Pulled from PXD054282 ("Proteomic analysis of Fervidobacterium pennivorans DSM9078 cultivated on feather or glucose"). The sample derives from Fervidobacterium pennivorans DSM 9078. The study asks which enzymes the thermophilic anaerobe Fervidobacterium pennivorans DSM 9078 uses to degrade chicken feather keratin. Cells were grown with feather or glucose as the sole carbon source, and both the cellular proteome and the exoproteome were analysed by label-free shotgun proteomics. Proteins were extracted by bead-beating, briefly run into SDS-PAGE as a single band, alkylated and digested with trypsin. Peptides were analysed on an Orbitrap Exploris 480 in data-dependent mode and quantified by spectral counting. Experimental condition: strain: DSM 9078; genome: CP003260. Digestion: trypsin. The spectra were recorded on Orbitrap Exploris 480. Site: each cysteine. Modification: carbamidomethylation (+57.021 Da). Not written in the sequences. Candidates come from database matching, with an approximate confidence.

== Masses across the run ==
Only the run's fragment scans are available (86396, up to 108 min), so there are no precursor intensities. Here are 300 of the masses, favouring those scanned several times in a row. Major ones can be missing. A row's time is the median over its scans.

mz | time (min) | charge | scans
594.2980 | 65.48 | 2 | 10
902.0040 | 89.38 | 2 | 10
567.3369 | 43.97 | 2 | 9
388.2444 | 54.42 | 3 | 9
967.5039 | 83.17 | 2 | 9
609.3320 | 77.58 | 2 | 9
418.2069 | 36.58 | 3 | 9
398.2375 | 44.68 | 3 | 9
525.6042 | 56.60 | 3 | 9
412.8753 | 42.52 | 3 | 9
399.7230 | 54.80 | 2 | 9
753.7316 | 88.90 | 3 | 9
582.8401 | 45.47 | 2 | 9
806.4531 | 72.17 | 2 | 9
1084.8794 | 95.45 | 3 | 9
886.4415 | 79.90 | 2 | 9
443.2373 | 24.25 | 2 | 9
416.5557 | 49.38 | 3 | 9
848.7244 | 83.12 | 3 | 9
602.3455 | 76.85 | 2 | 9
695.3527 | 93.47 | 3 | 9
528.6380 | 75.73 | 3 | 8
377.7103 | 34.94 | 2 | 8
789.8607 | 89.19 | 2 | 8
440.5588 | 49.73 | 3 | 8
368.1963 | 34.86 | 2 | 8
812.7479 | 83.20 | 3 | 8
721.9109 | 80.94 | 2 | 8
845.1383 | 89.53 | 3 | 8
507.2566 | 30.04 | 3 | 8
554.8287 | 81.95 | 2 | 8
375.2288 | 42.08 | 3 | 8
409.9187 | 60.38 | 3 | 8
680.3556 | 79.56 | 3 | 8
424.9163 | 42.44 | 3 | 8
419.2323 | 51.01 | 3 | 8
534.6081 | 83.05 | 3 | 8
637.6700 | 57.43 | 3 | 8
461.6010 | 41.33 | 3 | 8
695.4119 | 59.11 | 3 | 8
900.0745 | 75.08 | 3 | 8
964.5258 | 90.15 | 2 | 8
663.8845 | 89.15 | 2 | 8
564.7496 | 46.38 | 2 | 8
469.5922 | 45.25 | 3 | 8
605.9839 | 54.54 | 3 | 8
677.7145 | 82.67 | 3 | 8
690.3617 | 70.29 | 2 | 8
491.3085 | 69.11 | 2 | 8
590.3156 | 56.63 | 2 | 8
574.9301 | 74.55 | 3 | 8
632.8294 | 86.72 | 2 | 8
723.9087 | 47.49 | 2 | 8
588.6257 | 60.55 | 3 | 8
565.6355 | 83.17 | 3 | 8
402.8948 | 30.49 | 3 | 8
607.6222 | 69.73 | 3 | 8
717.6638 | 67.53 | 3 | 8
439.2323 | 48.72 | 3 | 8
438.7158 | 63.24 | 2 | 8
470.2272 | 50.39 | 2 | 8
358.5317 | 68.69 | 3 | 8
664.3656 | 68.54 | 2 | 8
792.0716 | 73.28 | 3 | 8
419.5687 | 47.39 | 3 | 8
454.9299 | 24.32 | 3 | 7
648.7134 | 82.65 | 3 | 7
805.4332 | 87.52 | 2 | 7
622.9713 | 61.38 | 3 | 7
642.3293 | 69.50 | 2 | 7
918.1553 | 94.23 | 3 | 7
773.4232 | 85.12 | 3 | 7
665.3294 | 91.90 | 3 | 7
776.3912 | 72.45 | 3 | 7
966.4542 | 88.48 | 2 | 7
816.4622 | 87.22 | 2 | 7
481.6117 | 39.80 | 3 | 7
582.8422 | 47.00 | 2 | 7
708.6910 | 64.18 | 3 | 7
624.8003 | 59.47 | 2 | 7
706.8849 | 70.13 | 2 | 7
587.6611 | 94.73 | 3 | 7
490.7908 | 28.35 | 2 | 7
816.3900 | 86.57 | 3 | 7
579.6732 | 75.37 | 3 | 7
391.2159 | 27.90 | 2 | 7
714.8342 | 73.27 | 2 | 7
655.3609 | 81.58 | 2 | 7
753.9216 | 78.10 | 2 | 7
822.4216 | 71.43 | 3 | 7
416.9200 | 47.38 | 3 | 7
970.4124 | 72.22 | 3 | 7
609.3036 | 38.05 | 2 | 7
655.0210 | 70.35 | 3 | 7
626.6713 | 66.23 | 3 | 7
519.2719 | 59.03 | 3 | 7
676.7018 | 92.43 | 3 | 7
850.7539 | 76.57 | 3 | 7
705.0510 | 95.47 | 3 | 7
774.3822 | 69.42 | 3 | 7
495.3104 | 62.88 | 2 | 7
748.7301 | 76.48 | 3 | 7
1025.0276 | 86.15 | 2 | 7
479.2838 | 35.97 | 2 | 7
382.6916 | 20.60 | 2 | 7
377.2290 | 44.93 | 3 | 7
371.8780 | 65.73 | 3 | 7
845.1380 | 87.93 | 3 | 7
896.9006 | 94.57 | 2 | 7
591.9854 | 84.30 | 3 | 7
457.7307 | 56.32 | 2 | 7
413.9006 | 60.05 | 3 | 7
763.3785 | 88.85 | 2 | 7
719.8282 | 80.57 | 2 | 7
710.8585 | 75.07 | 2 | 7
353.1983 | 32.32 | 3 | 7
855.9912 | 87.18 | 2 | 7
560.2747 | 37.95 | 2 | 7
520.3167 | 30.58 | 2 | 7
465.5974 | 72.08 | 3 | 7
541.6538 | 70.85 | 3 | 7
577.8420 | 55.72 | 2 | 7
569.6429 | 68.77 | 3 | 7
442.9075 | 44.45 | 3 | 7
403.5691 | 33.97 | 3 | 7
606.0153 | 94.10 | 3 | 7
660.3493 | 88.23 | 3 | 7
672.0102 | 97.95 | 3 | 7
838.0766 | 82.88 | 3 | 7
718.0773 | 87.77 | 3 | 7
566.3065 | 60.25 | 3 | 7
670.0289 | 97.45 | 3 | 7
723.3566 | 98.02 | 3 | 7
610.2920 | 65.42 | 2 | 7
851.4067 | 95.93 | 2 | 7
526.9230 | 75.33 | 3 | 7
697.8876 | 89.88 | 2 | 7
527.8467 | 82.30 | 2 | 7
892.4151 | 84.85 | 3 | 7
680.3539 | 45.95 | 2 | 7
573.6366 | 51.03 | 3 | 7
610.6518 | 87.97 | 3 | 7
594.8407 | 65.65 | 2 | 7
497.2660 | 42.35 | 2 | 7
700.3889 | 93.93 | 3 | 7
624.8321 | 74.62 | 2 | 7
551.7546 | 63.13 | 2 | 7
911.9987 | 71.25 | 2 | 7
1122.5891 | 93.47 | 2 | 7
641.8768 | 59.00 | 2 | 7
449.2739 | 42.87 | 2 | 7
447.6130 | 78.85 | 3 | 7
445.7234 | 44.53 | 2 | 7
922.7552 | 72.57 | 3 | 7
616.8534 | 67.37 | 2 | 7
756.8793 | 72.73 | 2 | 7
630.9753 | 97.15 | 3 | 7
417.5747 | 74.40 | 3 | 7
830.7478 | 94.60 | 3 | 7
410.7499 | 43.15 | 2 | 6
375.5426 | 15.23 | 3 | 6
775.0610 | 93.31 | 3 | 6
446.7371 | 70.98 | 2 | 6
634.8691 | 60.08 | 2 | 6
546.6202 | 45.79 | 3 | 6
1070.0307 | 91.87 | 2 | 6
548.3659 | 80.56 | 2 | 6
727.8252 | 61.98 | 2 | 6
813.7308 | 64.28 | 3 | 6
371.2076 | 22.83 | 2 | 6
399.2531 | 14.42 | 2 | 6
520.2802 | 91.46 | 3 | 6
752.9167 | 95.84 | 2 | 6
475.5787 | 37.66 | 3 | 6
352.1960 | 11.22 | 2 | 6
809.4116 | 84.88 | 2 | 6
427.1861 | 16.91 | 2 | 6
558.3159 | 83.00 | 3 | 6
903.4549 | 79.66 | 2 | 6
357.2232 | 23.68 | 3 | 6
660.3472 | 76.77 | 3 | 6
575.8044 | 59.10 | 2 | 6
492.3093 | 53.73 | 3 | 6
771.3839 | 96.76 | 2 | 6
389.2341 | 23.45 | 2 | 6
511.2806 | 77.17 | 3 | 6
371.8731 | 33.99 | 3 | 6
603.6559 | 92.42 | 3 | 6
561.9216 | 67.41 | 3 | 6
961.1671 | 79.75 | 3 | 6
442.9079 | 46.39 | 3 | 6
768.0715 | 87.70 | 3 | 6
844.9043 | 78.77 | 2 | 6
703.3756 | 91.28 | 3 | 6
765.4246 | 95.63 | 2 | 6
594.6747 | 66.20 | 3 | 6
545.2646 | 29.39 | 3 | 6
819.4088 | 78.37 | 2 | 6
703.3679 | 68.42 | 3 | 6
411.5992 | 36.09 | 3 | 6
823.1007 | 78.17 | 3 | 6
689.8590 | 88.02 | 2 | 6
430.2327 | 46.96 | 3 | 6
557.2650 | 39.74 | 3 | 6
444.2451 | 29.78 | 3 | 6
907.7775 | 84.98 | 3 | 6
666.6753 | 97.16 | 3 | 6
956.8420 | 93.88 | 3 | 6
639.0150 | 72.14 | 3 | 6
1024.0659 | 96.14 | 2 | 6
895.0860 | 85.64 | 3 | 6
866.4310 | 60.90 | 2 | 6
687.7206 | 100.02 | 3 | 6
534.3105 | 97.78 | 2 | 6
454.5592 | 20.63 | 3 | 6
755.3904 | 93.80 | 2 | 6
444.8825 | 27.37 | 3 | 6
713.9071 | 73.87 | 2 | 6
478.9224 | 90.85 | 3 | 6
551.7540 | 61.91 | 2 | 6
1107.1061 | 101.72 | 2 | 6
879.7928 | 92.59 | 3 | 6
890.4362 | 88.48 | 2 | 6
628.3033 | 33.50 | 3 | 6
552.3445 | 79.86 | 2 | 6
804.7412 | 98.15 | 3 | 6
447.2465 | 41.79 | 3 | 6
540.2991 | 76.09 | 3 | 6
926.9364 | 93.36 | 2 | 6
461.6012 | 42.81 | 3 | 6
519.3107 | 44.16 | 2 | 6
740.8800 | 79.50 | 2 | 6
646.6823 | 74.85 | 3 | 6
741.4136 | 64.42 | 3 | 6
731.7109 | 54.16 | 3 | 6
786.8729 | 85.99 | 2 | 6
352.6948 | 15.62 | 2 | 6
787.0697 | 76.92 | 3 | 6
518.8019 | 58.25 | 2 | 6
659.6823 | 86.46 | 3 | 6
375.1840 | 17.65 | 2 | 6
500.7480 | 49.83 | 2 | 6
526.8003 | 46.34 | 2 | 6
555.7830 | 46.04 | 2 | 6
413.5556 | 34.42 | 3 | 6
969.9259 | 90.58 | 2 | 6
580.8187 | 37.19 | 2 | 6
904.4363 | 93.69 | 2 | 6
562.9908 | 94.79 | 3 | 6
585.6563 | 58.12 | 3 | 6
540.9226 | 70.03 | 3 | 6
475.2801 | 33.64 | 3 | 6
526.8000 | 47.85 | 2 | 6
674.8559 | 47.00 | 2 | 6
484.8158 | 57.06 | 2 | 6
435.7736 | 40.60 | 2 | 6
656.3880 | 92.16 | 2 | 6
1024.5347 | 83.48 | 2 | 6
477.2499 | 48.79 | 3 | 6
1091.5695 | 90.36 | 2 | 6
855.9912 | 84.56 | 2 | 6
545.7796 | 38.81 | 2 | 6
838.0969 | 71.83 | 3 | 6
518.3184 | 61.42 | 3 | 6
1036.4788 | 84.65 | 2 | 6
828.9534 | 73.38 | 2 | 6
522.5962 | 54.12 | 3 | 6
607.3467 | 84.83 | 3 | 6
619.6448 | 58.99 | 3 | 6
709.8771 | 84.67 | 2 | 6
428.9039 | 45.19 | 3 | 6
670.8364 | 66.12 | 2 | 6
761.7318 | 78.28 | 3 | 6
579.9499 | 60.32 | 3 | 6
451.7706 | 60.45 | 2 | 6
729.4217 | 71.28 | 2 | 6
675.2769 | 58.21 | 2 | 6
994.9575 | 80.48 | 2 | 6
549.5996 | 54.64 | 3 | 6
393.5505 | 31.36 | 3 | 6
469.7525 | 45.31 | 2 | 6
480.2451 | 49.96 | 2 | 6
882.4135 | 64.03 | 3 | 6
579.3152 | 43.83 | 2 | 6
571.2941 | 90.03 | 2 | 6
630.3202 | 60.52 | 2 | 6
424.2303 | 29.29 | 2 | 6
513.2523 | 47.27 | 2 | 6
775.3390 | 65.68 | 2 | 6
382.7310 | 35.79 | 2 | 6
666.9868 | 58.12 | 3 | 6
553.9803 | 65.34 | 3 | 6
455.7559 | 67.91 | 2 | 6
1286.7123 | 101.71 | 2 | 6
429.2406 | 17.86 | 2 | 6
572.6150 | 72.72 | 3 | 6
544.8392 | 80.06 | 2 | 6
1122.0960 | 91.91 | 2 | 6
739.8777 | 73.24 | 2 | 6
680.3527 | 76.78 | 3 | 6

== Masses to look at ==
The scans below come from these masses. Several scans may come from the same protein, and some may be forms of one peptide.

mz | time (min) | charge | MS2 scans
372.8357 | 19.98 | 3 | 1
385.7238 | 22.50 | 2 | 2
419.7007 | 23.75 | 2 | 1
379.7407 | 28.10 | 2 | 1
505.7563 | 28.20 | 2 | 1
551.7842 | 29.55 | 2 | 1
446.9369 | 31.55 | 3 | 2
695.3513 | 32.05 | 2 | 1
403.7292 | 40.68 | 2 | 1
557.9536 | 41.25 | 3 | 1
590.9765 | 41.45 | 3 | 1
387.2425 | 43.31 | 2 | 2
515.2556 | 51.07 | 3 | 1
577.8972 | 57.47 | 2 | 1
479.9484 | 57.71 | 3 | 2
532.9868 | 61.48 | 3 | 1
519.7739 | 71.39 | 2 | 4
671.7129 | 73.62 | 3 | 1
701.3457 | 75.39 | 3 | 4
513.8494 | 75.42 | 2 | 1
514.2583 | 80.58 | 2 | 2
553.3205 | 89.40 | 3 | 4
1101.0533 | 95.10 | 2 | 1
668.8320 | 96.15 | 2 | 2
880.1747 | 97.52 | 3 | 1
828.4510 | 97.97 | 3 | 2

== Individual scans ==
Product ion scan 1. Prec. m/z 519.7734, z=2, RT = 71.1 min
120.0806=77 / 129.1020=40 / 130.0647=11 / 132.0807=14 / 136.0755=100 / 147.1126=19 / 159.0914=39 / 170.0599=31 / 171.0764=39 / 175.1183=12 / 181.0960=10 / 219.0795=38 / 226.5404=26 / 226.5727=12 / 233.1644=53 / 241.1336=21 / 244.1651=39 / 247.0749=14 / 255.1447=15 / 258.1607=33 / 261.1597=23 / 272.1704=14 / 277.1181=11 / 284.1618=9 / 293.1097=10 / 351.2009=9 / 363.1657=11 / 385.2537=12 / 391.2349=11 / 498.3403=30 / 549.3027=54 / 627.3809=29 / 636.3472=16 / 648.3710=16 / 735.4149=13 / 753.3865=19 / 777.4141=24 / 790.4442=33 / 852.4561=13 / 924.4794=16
ID: WVNTFFPK [99%]
Protein: Mg/Co/Ni transporter MgtE with CBS domain (Ferpe_1501, H9UDH7)
Peak annotations:
imm(F)	120.0806
y1-H2O	129.1020
y2	244.1651
imm(W)	159.0914
a2	258.1607
y1	147.1126
y6	753.3865
y7	852.4561
y3	391.2349
int NTF	363.1657

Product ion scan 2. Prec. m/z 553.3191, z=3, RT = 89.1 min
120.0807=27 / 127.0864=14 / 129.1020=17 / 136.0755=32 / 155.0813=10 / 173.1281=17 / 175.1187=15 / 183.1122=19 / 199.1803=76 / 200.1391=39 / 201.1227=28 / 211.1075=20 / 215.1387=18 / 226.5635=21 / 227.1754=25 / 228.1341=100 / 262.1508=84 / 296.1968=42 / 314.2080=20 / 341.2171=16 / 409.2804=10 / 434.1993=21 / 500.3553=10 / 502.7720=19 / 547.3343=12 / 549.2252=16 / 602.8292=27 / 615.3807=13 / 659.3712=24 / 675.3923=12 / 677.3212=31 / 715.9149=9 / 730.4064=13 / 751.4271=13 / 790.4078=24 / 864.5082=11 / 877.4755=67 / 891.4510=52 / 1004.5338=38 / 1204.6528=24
ID: INILSILTIKDGDSR [99%]
Protein: Mg/Co/Ni transporter MgtE with CBS domain (Ferpe_1501, H9UDH7)
Peak annotations:
b2	228.1341
y2	262.1508
int IL-CO	199.1803
y8	891.4510
int ILS-H2O	296.1968
a2	200.1391
y9	1004.5338
y6	677.3212
int LS	201.1227
y11 2+	602.8292
int IL	227.1754
y12 2+	659.3712
y11	1204.6528
y7	790.4078
y4	434.1993
b2-NH3	211.1075
int ILS	314.2080
int LS-H2O	183.1122
y9 2+	502.7720
int LT	215.1387
int LS-CO	173.1281
y5	549.2252
b3	341.2171
y1	175.1187
y13 2+	715.9149

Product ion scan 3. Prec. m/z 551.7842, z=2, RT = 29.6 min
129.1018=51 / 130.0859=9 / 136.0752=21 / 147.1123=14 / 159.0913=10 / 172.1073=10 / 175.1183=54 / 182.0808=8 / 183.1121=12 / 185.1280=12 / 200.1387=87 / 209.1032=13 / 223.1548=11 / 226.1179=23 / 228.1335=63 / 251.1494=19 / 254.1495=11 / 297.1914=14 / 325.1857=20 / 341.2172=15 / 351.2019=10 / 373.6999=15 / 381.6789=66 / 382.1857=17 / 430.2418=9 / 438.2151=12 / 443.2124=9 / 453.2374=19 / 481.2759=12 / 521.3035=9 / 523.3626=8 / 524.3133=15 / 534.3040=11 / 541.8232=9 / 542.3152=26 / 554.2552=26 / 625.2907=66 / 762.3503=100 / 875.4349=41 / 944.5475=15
ID: NLIHAYTDR [99%]
Protein: Cytosine deaminase-like metal-dependent hydrolase (Ferpe_0759, H9UBI4)
Peak annotations:
y6	762.3503
a2	200.1387
y6 2+	381.6789
y5	625.2907
b2	228.1335
y1	175.1183
y7	875.4349
y4	554.2552
imm(Y)	136.0752
int IH	251.1494
b3	341.2172
int HA	209.1032
int IH-CO	223.1548

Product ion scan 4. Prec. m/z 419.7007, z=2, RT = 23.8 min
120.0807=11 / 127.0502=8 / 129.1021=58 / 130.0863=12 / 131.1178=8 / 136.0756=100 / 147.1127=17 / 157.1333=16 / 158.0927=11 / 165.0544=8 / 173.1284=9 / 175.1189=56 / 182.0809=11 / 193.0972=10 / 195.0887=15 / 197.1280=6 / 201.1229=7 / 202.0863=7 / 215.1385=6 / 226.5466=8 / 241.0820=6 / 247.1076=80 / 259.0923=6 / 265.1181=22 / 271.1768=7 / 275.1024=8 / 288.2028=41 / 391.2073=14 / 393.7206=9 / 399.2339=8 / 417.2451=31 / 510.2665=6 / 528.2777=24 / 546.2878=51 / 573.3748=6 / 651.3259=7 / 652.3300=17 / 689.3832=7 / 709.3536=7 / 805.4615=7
ID: EYLNGDK [70%]
Protein: Transposase (JM64_03210, A0A172T2B6), if the peptide is right
Peak annotations:
imm(Y)	136.0756
y1-H2O	129.1021
y5	546.2878
y5-H2O	528.2777
a2	265.1181
y1	147.1127
y1-NH3	130.0863
b2-H2O	275.1024
y6	709.3536

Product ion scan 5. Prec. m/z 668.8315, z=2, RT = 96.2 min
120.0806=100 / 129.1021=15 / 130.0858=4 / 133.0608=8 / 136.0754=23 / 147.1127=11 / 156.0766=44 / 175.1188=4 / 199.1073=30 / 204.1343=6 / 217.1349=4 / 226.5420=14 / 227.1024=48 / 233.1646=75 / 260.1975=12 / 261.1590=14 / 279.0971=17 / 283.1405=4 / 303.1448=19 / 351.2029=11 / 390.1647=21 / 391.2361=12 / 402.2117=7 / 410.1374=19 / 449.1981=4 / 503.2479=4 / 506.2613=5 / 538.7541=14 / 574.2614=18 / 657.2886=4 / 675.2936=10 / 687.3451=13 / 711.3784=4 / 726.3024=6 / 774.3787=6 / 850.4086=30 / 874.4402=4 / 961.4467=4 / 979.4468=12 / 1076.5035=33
ID: FLSDYFNVFGK [99%]
Protein: Diaminopimelate epimerase (Ferpe_0310, H9UAA8)
Peak annotations:
imm(F)	120.0806
a2	233.1646
y9	1076.5035
imm(Y)	136.0754
int DY	279.0971
y1-H2O	129.1021
b2	261.1590
y9 2+	538.7541
y1	147.1127
y3	351.2029
y2	204.1343
y1-NH3	130.0858
y6	711.3784
y7	874.4402

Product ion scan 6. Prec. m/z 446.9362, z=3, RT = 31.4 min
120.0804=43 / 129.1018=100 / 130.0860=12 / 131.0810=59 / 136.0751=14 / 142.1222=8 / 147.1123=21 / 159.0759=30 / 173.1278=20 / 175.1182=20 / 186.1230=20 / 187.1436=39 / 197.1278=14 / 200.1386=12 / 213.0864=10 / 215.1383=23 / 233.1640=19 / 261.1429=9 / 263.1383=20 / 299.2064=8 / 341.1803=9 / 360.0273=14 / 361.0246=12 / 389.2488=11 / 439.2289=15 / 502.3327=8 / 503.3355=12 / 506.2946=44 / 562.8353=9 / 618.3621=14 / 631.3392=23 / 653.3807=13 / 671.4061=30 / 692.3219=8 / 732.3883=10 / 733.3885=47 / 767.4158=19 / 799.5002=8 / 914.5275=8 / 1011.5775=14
ID: LTLPDKPGELKK [99%]
Protein: Mg/Co/Ni transporter MgtE with CBS domain (Ferpe_1501, H9UDH7)
Peak annotations:
y1-H2O	129.1018
y9 2+	506.2946
a2	187.1436
y6	671.4061
b2	215.1383
y1	147.1123
y9	1011.5775
b2-H2O	197.1278
y1-NH3	130.0860
int PDK	341.1803
y10 2+	562.8353
y7	799.5002
y8	914.5275

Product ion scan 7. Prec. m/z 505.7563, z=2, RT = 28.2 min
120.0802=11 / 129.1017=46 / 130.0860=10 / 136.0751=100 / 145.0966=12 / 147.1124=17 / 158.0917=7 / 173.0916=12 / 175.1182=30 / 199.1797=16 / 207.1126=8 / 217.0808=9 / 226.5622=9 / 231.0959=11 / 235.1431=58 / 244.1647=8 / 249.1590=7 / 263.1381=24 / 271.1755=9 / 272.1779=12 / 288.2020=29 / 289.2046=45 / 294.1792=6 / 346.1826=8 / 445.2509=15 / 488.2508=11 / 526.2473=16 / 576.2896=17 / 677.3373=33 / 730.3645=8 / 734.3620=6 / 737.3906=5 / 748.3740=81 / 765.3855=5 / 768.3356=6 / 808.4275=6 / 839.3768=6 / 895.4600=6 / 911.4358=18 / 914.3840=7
ID: VYATMVNGR [99%]
Protein: Cytosine deaminase-like metal-dependent hydrolase (Ferpe_0759, H9UBI4)
Peak annotations:
imm(Y)	136.0751
y7	748.3740
a2	235.1431
y6	677.3373
y1	175.1182
b2	263.1381
y8	911.4358
y5	576.2896
y4	445.2509
int AT	173.0916
int AT-CO	145.0966
y3	346.1826
y7-H2O	730.3645
y1-NH3	158.0917

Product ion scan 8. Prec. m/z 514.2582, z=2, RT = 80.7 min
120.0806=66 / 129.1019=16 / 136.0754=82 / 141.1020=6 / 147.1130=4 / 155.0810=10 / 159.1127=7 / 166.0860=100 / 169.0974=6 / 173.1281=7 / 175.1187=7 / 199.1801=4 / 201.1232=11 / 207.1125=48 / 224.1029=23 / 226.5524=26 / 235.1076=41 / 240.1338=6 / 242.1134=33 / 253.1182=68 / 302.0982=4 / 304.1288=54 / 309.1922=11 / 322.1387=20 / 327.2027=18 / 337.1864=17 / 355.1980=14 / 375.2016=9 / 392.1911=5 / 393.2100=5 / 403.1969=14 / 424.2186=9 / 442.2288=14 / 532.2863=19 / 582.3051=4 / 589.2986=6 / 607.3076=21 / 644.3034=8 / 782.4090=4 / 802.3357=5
ID: KEYSPEFK [30%]; else TYRERM(+15.99)R [5%]
The fragments do not clearly separate these candidates.
Protein: Transposase (JM64_03210, A0A172T2B6), if the peptide is right
Peak annotations (best match):
imm(Y)	136.0754
imm(F)	120.0806
y5	607.3076
y1-H2O	129.1019
b3-H2O	403.1969
y5-H2O	589.2986
b2-H2O	240.1338
a3	393.2100
y1	147.1130

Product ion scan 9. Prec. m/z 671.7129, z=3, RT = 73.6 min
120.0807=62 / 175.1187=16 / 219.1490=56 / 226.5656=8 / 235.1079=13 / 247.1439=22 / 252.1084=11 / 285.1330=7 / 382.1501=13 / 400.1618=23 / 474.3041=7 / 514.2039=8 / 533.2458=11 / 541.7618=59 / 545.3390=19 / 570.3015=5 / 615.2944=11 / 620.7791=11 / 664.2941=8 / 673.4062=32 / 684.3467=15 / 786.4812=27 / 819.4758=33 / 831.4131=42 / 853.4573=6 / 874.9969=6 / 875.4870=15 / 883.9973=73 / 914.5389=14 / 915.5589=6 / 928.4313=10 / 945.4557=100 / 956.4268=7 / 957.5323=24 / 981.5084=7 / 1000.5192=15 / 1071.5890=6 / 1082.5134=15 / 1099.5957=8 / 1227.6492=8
ID: VFEGSRPLNVQIQALVSR [99%]
Protein: DNA repair protein RadA (radA, H9UAM2)
Peak annotations:
y16 2+	883.9973
imm(F)	120.0807
a2	219.1490
y15 2+	819.4758
y6	673.4062
y7	786.4812
y17 2+	957.5323
b2	247.1439
y5	545.3390
y1	175.1187
b9	1000.5192
y16-NH3 2+	875.4870
y8	914.5389
b11	1227.6492
b10	1099.5957
y4	474.3041
y16-H2O 2+	874.9969
a10	1071.5890

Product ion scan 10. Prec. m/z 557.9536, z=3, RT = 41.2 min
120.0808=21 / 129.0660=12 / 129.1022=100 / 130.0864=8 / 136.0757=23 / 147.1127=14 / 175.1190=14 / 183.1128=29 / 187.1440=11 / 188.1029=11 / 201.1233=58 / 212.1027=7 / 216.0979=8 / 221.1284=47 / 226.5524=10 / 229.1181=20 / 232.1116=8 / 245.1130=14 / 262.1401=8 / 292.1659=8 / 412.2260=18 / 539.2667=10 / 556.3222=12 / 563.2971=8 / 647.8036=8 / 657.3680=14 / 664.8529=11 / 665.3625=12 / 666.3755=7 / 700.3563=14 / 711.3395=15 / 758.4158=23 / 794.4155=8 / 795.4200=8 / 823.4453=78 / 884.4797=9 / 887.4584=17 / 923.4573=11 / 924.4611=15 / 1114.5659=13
ID: NTQTITEALHEMRK [90%]
Protein: Mg/Co/Ni transporter MgtE with CBS domain (Ferpe_1501, H9UDH7)
Peak annotations:
y1-H2O	129.1022
y5	700.3563
y1	147.1127
y9	1114.5659
a2	188.1029
y11 2+	664.8529
y7	884.4797
b2	216.0979
y4	563.2971
y1-NH3	130.0864

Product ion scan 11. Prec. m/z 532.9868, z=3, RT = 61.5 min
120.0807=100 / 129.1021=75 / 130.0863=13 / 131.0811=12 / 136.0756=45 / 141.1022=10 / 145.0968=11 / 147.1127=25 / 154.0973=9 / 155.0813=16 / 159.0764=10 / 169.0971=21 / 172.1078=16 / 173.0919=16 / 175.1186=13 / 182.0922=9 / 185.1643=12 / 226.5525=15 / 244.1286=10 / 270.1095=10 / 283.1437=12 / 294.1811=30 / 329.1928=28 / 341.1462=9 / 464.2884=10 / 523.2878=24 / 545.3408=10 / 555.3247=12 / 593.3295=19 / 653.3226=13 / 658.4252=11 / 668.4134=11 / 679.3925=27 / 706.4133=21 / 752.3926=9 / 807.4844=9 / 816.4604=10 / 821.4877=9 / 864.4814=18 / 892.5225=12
ID: KYNIPSLLIAHVTK [90%]
Protein: DNA repair protein RadA (radA, H9UAM2)
Peak annotations:
y1-H2O	129.1021
imm(Y)	136.0756
y1	147.1127
y1-NH3	130.0863
y5	555.3247
y6	668.4134
b7	816.4604
Likely co-fragmented peptide: TAAYIVAISR, charge 2, m/z 532.81; its peaks: b2 173.0919, y1 175.1186, b3 244.1286, y5 545.3408, y6 658.4252, y7 821.4877, y8 892.5225

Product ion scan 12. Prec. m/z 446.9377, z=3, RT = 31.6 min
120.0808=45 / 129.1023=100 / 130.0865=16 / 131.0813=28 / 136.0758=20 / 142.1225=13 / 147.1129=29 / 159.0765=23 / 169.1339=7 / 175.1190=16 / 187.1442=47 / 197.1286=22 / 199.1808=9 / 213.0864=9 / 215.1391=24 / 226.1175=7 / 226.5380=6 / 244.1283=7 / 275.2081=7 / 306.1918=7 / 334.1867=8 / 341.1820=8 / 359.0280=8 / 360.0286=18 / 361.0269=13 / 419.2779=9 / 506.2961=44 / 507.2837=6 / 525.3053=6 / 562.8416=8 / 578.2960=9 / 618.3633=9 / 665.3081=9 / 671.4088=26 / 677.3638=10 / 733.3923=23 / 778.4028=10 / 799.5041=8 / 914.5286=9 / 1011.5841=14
The same precursor as scan 6 and at about the same time. The peaks in common include that scan's b2, y1, y6, y7, y8, y9, y9 2+ and y10 2+.
ID: LTLPDKPGELKK [99%]
Protein: Mg/Co/Ni transporter MgtE with CBS domain (Ferpe_1501, H9UDH7)
Peak annotations:
y1-H2O	129.1023
a2	187.1442
y9 2+	506.2961
y1	147.1129
y6	671.4088
b2	215.1391
b2-H2O	197.1286
y1-NH3	130.0865
y9	1011.5841
y8	914.5286
y7	799.5041
y10 2+	562.8416
int PDK	341.1820
y2	275.2081
int PGELK	525.3053

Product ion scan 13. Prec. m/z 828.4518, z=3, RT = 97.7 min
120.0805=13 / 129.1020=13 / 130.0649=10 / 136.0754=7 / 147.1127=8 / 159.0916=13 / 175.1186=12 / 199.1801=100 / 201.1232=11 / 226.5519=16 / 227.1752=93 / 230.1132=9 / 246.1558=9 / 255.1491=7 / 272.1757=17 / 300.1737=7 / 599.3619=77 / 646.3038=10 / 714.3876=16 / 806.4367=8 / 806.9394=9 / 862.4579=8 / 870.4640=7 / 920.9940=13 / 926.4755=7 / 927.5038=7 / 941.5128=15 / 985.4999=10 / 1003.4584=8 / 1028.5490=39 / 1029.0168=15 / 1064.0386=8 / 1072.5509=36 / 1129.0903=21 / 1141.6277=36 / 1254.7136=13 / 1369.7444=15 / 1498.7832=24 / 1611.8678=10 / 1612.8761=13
ID: ILISSETQIEDILSNIDPQKAR [99%]
Protein: DNA repair protein RadA (radA, H9UAM2)
Peak annotations:
a2	199.1801
b2	227.1752
y5	599.3619
y9	1028.5490
y19 2+	1072.5509
y10	1141.6277
y13	1498.7832
y20 2+	1129.0903
y6	714.3876
y12	1369.7444
y18 2+	1029.0168
y8	941.5128
y16 2+	920.9940
y11	1254.7136
y14 13C	1612.8761
y1	175.1186
int IS	201.1232
y17 2+	985.4999
y14	1611.8678
int TQ	230.1132
y14 2+ 13C	806.9394
y2	246.1558
y14 2+	806.4367
y19-NH3 2+	1064.0386
y15 2+	870.4640

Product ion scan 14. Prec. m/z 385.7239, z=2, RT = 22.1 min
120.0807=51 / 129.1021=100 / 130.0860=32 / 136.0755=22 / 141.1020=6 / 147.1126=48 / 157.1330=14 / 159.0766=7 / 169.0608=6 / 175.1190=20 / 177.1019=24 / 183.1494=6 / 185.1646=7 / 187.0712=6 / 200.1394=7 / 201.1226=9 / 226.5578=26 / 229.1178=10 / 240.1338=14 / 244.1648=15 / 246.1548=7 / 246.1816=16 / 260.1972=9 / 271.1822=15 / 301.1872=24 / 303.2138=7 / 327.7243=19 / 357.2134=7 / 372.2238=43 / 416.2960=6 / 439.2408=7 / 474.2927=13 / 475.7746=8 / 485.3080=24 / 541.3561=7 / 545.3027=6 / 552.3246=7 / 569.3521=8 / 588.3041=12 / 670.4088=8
ID: EGVIAGPK [99%]
Protein: DNA repair protein RadA (radA, H9UAM2)
Peak annotations:
y1-H2O	129.1021
y1	147.1126
y4	372.2238
y1-NH3	130.0860
y3	301.1872
y5	485.3080
y2	244.1648
a2	159.0766
b2	187.0712
b2-H2O	169.0608

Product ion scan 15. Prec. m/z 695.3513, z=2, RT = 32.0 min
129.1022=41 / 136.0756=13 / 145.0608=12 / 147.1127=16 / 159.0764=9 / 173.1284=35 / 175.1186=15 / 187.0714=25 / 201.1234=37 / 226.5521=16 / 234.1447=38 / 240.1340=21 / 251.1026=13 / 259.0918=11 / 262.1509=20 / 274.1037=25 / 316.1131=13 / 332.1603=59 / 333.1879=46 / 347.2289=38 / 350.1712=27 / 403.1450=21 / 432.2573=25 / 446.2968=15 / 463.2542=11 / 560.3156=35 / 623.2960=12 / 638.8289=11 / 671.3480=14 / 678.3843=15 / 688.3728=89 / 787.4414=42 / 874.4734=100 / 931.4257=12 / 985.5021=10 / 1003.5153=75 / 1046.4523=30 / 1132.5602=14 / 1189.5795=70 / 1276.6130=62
ID: ISGEESVQQVASR [99%]
Protein: DNA repair protein RadA (radA, H9UAM2)
Peak annotations:
y8	874.4734
y6	688.3728
y9	1003.5153
y11	1189.5795
y12	1276.6130
y3	333.1879
y7	787.4414
b2	201.1234
y5	560.3156
a2	173.1284
int GE	187.0714
int SGE	274.1037
y4	432.2573
int SGEE	403.1450
b3-H2O	240.1340
y2	262.1509
y1	175.1186
y10	1132.5602
y6-NH3	671.3480
int GEE	316.1131
int SG	145.0608
int EE	259.0918
y9-H2O	985.5021
int AS	159.0764

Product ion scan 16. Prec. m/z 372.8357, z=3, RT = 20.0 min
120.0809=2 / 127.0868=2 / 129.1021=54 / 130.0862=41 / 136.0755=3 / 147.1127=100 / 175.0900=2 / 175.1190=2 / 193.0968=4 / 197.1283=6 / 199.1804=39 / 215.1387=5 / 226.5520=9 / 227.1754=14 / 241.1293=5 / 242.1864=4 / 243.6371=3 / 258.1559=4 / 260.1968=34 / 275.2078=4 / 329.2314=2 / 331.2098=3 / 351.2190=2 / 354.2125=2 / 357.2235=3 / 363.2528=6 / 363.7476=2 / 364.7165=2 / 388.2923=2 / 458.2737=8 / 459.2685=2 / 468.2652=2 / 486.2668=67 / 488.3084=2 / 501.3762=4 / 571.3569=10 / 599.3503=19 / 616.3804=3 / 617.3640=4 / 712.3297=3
ID: MAAMDEHGVR [45%]
Protein: Mg/Co/Ni transporter MgtE with CBS domain (Ferpe_1501, H9UDH7), if the peptide is right
Peak annotations:
y6	712.3297
y3	331.2098
a2	175.0900
y4	468.2652
y1	175.1190

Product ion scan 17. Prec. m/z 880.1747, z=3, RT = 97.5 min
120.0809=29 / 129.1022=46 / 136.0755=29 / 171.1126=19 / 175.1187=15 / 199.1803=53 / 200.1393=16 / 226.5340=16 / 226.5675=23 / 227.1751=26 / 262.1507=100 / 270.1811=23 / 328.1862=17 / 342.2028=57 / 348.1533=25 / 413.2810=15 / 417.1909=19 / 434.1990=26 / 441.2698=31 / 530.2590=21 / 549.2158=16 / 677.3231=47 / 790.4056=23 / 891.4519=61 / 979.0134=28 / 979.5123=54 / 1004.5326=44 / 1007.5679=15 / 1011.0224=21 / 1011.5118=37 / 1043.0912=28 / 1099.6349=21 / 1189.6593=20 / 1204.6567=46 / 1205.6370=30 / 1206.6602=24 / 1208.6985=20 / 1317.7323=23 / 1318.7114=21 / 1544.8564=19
Compared with scan 2, this peptide measures about 980.57 Da heavier. The peaks in common include that scan's y1, y2, y4, y6, y7, y8, y9 and y11. Moved by the same mass: scan 2's b2 to 1208.6985 (b11 here).
ID: IIDVLANNKINILSILTIKDGDSR [99%]
Protein: Mg/Co/Ni transporter MgtE with CBS domain (Ferpe_1501, H9UDH7)
Peak annotations:
y2	262.1507
y8	891.4519
b3	342.2028
a2	199.1803
y6	677.3231
y11	1204.6567
y9	1004.5326
b4	441.2698
y19 2+	1043.0912
b2	227.1751
y4	434.1990
y22 2+	1206.6602
y7	790.4056
y12	1317.7323
y20 2+	1099.6349
b11	1208.6985
y14	1544.8564
int IDV	328.1862
y18 2+	1007.5679
y1	175.1187

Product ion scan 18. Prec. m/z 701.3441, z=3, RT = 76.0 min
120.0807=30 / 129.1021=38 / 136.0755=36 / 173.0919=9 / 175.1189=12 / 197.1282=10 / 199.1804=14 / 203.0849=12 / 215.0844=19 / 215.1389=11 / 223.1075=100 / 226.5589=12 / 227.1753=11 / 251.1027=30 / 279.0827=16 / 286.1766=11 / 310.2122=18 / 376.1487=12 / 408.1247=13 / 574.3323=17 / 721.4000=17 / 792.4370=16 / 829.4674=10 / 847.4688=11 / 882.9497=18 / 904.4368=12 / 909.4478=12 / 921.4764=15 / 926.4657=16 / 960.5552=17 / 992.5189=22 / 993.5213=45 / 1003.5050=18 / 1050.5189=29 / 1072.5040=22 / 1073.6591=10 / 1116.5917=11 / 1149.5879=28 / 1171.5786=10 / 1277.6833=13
ID: SYSPENFKVEEAFNAITR [99%]
Protein: Cytosine deaminase-like metal-dependent hydrolase (Ferpe_0759, H9UBI4)
Peak annotations:
a2	223.1075
imm(Y)	136.0755
b2	251.1027
imm(F)	120.0807
y9	1050.5189
y10	1149.5879
y15 2+	882.9497
y5	574.3323
y6	721.4000
y7	792.4370
y16 2+	926.4657
y8	921.4764
y11	1277.6833
y1	175.1189
int IT	215.1389
int IT-H2O	197.1282
Likely co-fragmented peptide: TAIIVDDIVDTAR, charge 2, m/z 701.38; its peaks: b2 173.0919, b3 286.1766, y8 904.4368, y9 1003.5050, y10 1116.5917

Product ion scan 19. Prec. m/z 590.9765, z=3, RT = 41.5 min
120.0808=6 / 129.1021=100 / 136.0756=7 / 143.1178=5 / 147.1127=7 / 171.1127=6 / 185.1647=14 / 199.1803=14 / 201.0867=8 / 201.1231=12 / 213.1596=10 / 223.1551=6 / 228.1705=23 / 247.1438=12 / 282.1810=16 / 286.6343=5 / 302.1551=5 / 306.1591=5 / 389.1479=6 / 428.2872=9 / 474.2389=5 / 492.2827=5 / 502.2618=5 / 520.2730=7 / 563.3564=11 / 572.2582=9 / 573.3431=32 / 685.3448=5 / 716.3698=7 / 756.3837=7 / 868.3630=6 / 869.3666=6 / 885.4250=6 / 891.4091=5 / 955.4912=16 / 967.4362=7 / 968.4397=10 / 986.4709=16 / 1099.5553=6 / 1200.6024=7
ID: VKNTQTITEALHEMR [99%]
Protein: Mg/Co/Ni transporter MgtE with CBS domain (Ferpe_1501, H9UDH7)
Peak annotations:
b2	228.1705
y8	986.4709
y4	572.2582
y10	1200.6024
y6	756.3837
y7	885.4250
y9	1099.5553
y2	306.1591
y5	685.3448
y4 2+	286.6343

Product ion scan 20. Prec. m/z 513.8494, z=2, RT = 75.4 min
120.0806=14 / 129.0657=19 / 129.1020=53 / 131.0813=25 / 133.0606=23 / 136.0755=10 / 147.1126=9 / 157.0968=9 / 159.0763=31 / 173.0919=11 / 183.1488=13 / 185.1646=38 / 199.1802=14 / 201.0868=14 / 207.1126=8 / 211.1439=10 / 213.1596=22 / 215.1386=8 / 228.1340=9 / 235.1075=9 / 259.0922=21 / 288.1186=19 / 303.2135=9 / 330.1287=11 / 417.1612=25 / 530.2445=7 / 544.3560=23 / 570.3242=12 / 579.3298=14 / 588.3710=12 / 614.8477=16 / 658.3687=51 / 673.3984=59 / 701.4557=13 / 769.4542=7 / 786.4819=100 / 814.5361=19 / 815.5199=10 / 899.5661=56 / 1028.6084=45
ID: VIIISAVLAK [90%]
Protein: DNA repair protein RadA (radA, H9UAM2)
Peak annotations:
y1-H2O	129.1020
a2	185.1646
b2	213.1596
y8	814.5361
y7	701.4557
y6	588.3710
y1	147.1126

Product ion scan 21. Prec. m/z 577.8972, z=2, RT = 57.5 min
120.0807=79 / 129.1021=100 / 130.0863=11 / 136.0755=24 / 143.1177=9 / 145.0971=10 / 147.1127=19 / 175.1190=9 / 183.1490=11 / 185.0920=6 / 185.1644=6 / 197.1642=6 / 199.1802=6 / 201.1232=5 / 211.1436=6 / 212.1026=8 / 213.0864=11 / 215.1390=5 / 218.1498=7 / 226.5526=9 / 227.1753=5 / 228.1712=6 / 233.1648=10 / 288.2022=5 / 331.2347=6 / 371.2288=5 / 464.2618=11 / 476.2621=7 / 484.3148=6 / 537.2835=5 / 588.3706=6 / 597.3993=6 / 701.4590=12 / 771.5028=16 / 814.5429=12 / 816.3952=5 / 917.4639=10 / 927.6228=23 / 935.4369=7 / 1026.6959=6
Compared with scan 20, this peptide measures about 128.10 Da heavier. The peaks in common include that scan's y1, y6, y7 and y8.
ID: KVIIISAVLAK [99%]
Protein: DNA repair protein RadA (radA, H9UAM2)
Peak annotations:
y1-H2O	129.1021
y9	927.6228
y1	147.1127
y8	814.5429
y7	701.4590
y1-NH3	130.0863
y2	218.1498
y10	1026.6959
y6	588.3706
b2-NH3	211.1436
b2	228.1712
y5-NH3	484.3148
y3	331.2347
y2-NH3	201.1232
int ISAV	371.2288

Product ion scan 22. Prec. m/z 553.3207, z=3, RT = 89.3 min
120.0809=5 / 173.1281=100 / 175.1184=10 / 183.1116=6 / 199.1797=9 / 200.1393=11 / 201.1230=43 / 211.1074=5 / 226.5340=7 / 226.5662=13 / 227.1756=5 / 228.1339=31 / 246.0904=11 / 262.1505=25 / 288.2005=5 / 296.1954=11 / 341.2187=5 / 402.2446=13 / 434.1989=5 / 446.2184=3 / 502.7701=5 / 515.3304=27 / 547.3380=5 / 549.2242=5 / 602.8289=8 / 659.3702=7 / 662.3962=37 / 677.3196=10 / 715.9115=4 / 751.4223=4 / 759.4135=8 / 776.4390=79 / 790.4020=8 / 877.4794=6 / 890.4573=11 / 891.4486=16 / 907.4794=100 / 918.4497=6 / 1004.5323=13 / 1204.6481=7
The same precursor as scan 2 and at about the same time. The peaks in common include scan 2's y7, y8, y9, y9 2+, y11, y11 2+, y12 2+ and y13 2+.
ID: INILSILTIKDGDSR [99%]
Protein: Mg/Co/Ni transporter MgtE with CBS domain (Ferpe_1501, H9UDH7)
Peak annotations:
b2	228.1339
y2	262.1505
y8	891.4486
y9	1004.5323
a2	200.1393
y1	175.1184
y6	677.3196
y7	790.4020
y11 2+	602.8289
y11	1204.6481
y12 2+	659.3702
y5	549.2242
b2-NH3	211.1074
y4	434.1989
b3	341.2187
y9 2+	502.7701
y13 2+	715.9115
Likely co-fragmented peptide: SLMNFLNLR, charge 2, m/z 554.30; its peaks: b2 201.1230, y2 288.2005, y3 402.2446, y4 515.3304, y5 662.3962, y6 776.4390, y7 907.4794

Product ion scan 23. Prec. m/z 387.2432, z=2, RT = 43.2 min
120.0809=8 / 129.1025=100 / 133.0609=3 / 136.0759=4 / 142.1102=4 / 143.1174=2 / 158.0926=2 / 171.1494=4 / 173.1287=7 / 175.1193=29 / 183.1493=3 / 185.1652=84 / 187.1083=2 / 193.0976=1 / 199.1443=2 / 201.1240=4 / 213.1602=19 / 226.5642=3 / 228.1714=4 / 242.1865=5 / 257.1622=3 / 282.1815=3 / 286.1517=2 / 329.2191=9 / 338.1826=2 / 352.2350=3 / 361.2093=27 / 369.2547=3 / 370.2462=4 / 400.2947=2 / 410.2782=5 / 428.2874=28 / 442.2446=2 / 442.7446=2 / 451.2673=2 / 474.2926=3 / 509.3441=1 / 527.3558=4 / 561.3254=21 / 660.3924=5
ID: LVSIKVD [98%]
Protein: Mg/Co/Ni transporter MgtE with CBS domain (Ferpe_1501, H9UDH7)
Peak annotations:
a2	185.1652
int VSIK	428.2874
y3	361.2093
y5	561.3254
b2	213.1602
int SIK	329.2191
y6	660.3924
y4	474.2926
b3-H2O	282.1815

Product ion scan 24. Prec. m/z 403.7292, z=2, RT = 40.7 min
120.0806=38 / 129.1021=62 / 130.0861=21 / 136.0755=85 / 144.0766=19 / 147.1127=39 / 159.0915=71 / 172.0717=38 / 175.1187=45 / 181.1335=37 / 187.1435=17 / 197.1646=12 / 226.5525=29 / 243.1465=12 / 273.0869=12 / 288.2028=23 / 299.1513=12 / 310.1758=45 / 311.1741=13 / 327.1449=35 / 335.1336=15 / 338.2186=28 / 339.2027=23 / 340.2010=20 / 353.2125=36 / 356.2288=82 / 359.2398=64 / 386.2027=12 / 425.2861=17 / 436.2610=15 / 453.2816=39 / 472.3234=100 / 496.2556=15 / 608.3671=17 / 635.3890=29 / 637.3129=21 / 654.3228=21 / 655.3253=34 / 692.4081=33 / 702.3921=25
ID: NGYLALR [99%]
Protein: Cytosine deaminase-like metal-dependent hydrolase (Ferpe_0759, H9UBI4)
Peak annotations:
y4	472.3234
imm(Y)	136.0755
y3	359.2398
y1	175.1187
b2	172.0717
y6	692.4081
y5	635.3890
y2	288.2028
a2	144.0766
b3	335.1336

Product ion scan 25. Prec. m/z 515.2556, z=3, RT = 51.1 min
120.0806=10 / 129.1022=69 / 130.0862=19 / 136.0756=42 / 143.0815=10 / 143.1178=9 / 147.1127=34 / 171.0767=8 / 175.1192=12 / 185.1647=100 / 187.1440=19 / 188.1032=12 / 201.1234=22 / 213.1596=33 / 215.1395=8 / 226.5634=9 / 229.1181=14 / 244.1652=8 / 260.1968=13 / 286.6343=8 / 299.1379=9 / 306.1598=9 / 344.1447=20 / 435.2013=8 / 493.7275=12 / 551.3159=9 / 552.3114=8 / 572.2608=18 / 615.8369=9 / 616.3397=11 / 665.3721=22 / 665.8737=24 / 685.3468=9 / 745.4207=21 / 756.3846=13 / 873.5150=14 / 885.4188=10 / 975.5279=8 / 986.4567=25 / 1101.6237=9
Against scan 10, the neutral mass is about 128.09 Da lighter. Moved by the same mass: scan 10's y4 to 435.2013 (y3 here), y5 to 572.2608 (y4 here), y7 to 756.3846 (y6 here).
ID: NTQTITEALHEMR [99%]
Protein: Mg/Co/Ni transporter MgtE with CBS domain (Ferpe_1501, H9UDH7)
Peak annotations:
y4	572.2608
y6	756.3846
a2	188.1032
y1	175.1192
y7	885.4188
y5	685.3468
y2	306.1598
y4 2+	286.6343
y3	435.2013

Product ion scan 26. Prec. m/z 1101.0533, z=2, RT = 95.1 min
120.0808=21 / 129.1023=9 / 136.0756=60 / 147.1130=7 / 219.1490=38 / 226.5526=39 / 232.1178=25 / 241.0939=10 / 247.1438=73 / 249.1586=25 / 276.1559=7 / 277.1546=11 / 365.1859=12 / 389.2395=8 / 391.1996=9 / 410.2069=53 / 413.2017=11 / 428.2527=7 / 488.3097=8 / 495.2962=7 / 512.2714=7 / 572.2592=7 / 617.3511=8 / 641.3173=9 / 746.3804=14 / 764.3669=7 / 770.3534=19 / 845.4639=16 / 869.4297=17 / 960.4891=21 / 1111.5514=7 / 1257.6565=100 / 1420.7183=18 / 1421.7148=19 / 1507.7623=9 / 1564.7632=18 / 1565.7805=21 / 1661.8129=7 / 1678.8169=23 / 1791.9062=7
ID: FVYINGSYPTVDVEEVLEK [99%]
Protein: Cytosine deaminase-like metal-dependent hydrolase (Ferpe_0759, H9UBI4)
Peak annotations:
y11	1257.6565
b2	247.1438
imm(Y)	136.0756
b3	410.2069
a2	219.1490
int YI-CO	249.1586
y15	1678.8169
y8	960.4891
imm(F)	120.0808
y12 13C	1421.7148
y12	1420.7183
y14	1564.7632
y7	845.4639
int YI	277.1546
int PTVD	413.2017
y13	1507.7623
int PTVDVE	641.3173
int YIN	391.1996
y1-H2O	129.1023
y5	617.3511
y3	389.2395
y4	488.3097
y1	147.1130
y16	1791.9062
b7-NH3	764.3669
int PTVDV	512.2714
y2	276.1559

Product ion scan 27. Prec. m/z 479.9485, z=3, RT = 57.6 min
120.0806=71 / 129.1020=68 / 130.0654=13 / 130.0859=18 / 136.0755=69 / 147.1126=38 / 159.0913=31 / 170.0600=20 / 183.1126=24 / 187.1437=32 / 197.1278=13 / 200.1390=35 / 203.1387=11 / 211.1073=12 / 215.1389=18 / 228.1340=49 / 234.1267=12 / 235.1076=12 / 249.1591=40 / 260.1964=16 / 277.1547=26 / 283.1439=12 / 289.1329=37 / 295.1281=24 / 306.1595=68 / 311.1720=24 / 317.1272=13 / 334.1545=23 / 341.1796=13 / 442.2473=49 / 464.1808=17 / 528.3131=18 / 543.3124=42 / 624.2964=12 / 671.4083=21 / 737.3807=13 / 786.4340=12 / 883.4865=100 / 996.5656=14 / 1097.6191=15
ID: INLTLPDKPGELK [99%]
Protein: Mg/Co/Ni transporter MgtE with CBS domain (Ferpe_1501, H9UDH7)
Peak annotations:
y8	883.4865
y1-H2O	129.1020
b2	228.1340
y8 2+	442.2473
y5	543.3124
y1	147.1126
a2	200.1390
y6	671.4083
y1-NH3	130.0859
y2	260.1964
y10	1097.6191
y9	996.5656
int PDK	341.1796
b2-NH3	211.1073
int PDKPGE	624.2964
y7	786.4340

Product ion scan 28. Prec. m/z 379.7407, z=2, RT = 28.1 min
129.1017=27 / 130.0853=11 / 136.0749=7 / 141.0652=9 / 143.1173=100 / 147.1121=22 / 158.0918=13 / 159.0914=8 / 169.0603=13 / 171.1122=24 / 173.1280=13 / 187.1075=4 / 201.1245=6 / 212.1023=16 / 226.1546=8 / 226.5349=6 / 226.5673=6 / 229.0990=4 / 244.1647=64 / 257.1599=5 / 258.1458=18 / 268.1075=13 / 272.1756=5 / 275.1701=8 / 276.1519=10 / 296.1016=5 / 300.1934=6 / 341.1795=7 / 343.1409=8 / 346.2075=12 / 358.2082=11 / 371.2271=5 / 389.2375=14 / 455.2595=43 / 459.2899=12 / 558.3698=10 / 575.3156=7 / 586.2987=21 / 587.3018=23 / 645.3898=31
ID: ISVLAQK [99%]
Protein: Cytosine deaminase-like metal-dependent hydrolase (Ferpe_0759, H9UBI4)
Peak annotations:
y6	645.3898
y1-H2O	129.1017
y1	147.1121
y2-NH3	258.1458
a2	173.1280
y4	459.2899
y3	346.2075
y1-NH3	130.0853
y2	275.1701
b2	201.1245
b3	300.1934
precursor-NH3 2+	371.2271
y2-H2O	257.1599

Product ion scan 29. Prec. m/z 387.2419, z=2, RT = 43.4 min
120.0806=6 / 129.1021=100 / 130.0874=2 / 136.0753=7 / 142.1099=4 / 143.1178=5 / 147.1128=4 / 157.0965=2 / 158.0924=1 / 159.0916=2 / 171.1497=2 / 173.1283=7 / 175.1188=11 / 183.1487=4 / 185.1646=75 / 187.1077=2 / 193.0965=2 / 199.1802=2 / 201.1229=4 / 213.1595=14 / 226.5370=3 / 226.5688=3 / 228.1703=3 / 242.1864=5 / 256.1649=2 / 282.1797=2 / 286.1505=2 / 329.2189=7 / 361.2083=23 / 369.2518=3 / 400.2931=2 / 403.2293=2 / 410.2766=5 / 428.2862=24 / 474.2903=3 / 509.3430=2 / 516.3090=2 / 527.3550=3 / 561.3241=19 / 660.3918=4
The same precursor as scan 23 and at about the same time. Shared peaks include scan 23's b2, y3, y4, y5 and y6.
ID: LVSIKVD [95%]
Protein: Mg/Co/Ni transporter MgtE with CBS domain (Ferpe_1501, H9UDH7)
Peak annotations:
a2	185.1646
int VSIK	428.2862
y3	361.2083
y5	561.3241
b2	213.1595
int SIK	329.2189
y6	660.3918
y4	474.2903
b3-H2O	282.1797

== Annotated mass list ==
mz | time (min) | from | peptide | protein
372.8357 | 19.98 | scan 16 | MAAMDEHGVR (only a guess) | Mg/Co/Ni transporter MgtE with CBS domain (H9UDH7), if the peptide is right
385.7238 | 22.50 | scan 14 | EGVIAGPK | radA
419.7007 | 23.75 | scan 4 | EYLNGDK (uncertain) | Transposase (A0A172T2B6), if the peptide is right
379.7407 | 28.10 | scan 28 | ISVLAQK | Cytosine deaminase-like metal-dependent hydrolase (H9UBI4)
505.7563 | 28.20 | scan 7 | VYATMVNGR | Cytosine deaminase-like metal-dependent hydrolase (H9UBI4)
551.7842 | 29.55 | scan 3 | NLIHAYTDR | Cytosine deaminase-like metal-dependent hydrolase (H9UBI4)
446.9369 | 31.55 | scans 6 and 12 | LTLPDKPGELKK | Mg/Co/Ni transporter MgtE with CBS domain (H9UDH7)
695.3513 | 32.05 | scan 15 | ISGEESVQQVASR | radA
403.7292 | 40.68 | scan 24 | NGYLALR | Cytosine deaminase-like metal-dependent hydrolase (H9UBI4)
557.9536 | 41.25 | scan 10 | NTQTITEALHEMRK | Mg/Co/Ni transporter MgtE with CBS domain (H9UDH7)
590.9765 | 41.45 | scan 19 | VKNTQTITEALHEMR | Mg/Co/Ni transporter MgtE with CBS domain (H9UDH7)
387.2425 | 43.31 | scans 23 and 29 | LVSIKVD | Mg/Co/Ni transporter MgtE with CBS domain (H9UDH7)
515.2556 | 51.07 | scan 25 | NTQTITEALHEMR | Mg/Co/Ni transporter MgtE with CBS domain (H9UDH7)
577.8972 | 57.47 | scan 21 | KVIIISAVLAK | radA
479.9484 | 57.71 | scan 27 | INLTLPDKPGELK | Mg/Co/Ni transporter MgtE with CBS domain (H9UDH7)
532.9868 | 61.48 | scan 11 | KYNIPSLLIAHVTK | radA
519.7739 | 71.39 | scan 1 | WVNTFFPK | Mg/Co/Ni transporter MgtE with CBS domain (H9UDH7)
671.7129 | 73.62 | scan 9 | VFEGSRPLNVQIQALVSR | radA
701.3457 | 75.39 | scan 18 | SYSPENFKVEEAFNAITR | Cytosine deaminase-like metal-dependent hydrolase (H9UBI4)
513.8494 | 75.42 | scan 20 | VIIISAVLAK | radA
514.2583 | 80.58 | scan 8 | KEYSPEFK (only a guess) | Transposase (A0A172T2B6), if the peptide is right
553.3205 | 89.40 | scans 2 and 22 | INILSILTIKDGDSR | Mg/Co/Ni transporter MgtE with CBS domain (H9UDH7)
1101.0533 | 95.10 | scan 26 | FVYINGSYPTVDVEEVLEK | Cytosine deaminase-like metal-dependent hydrolase (H9UBI4)
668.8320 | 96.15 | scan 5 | FLSDYFNVFGK | Diaminopimelate epimerase (H9UAA8)
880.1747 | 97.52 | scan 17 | IIDVLANNKINILSILTIKDGDSR | Mg/Co/Ni transporter MgtE with CBS domain (H9UDH7)
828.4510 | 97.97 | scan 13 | ILISSETQIEDILSNIDPQKAR | radA

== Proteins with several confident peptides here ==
- Scans 1, 2, 6, 10, 12, 17, 19, 22, 23, 25, 27 and 29: 9 peptides of Mg/Co/Ni transporter MgtE with CBS domain (Ferpe_1501, H9UDH7). These scans cover residues 6-29 and 129-173 of its 201 residues. Scan 16 may belong here too.
- Scans 3, 7, 18, 24, 26 and 28: 6 peptides of Cytosine deaminase-like metal-dependent hydrolase (Ferpe_0759, H9UBI4). These scans cover residues 297-328 and 361-397 of its 410 residues.
- Scans 9, 11, 13, 14, 15, 20 and 21: 7 peptides of DNA repair protein RadA (radA, H9UAM2). These scans cover residues 133-145, 156-177, 215-236, 304-321 and 338-348 of its 467 residues.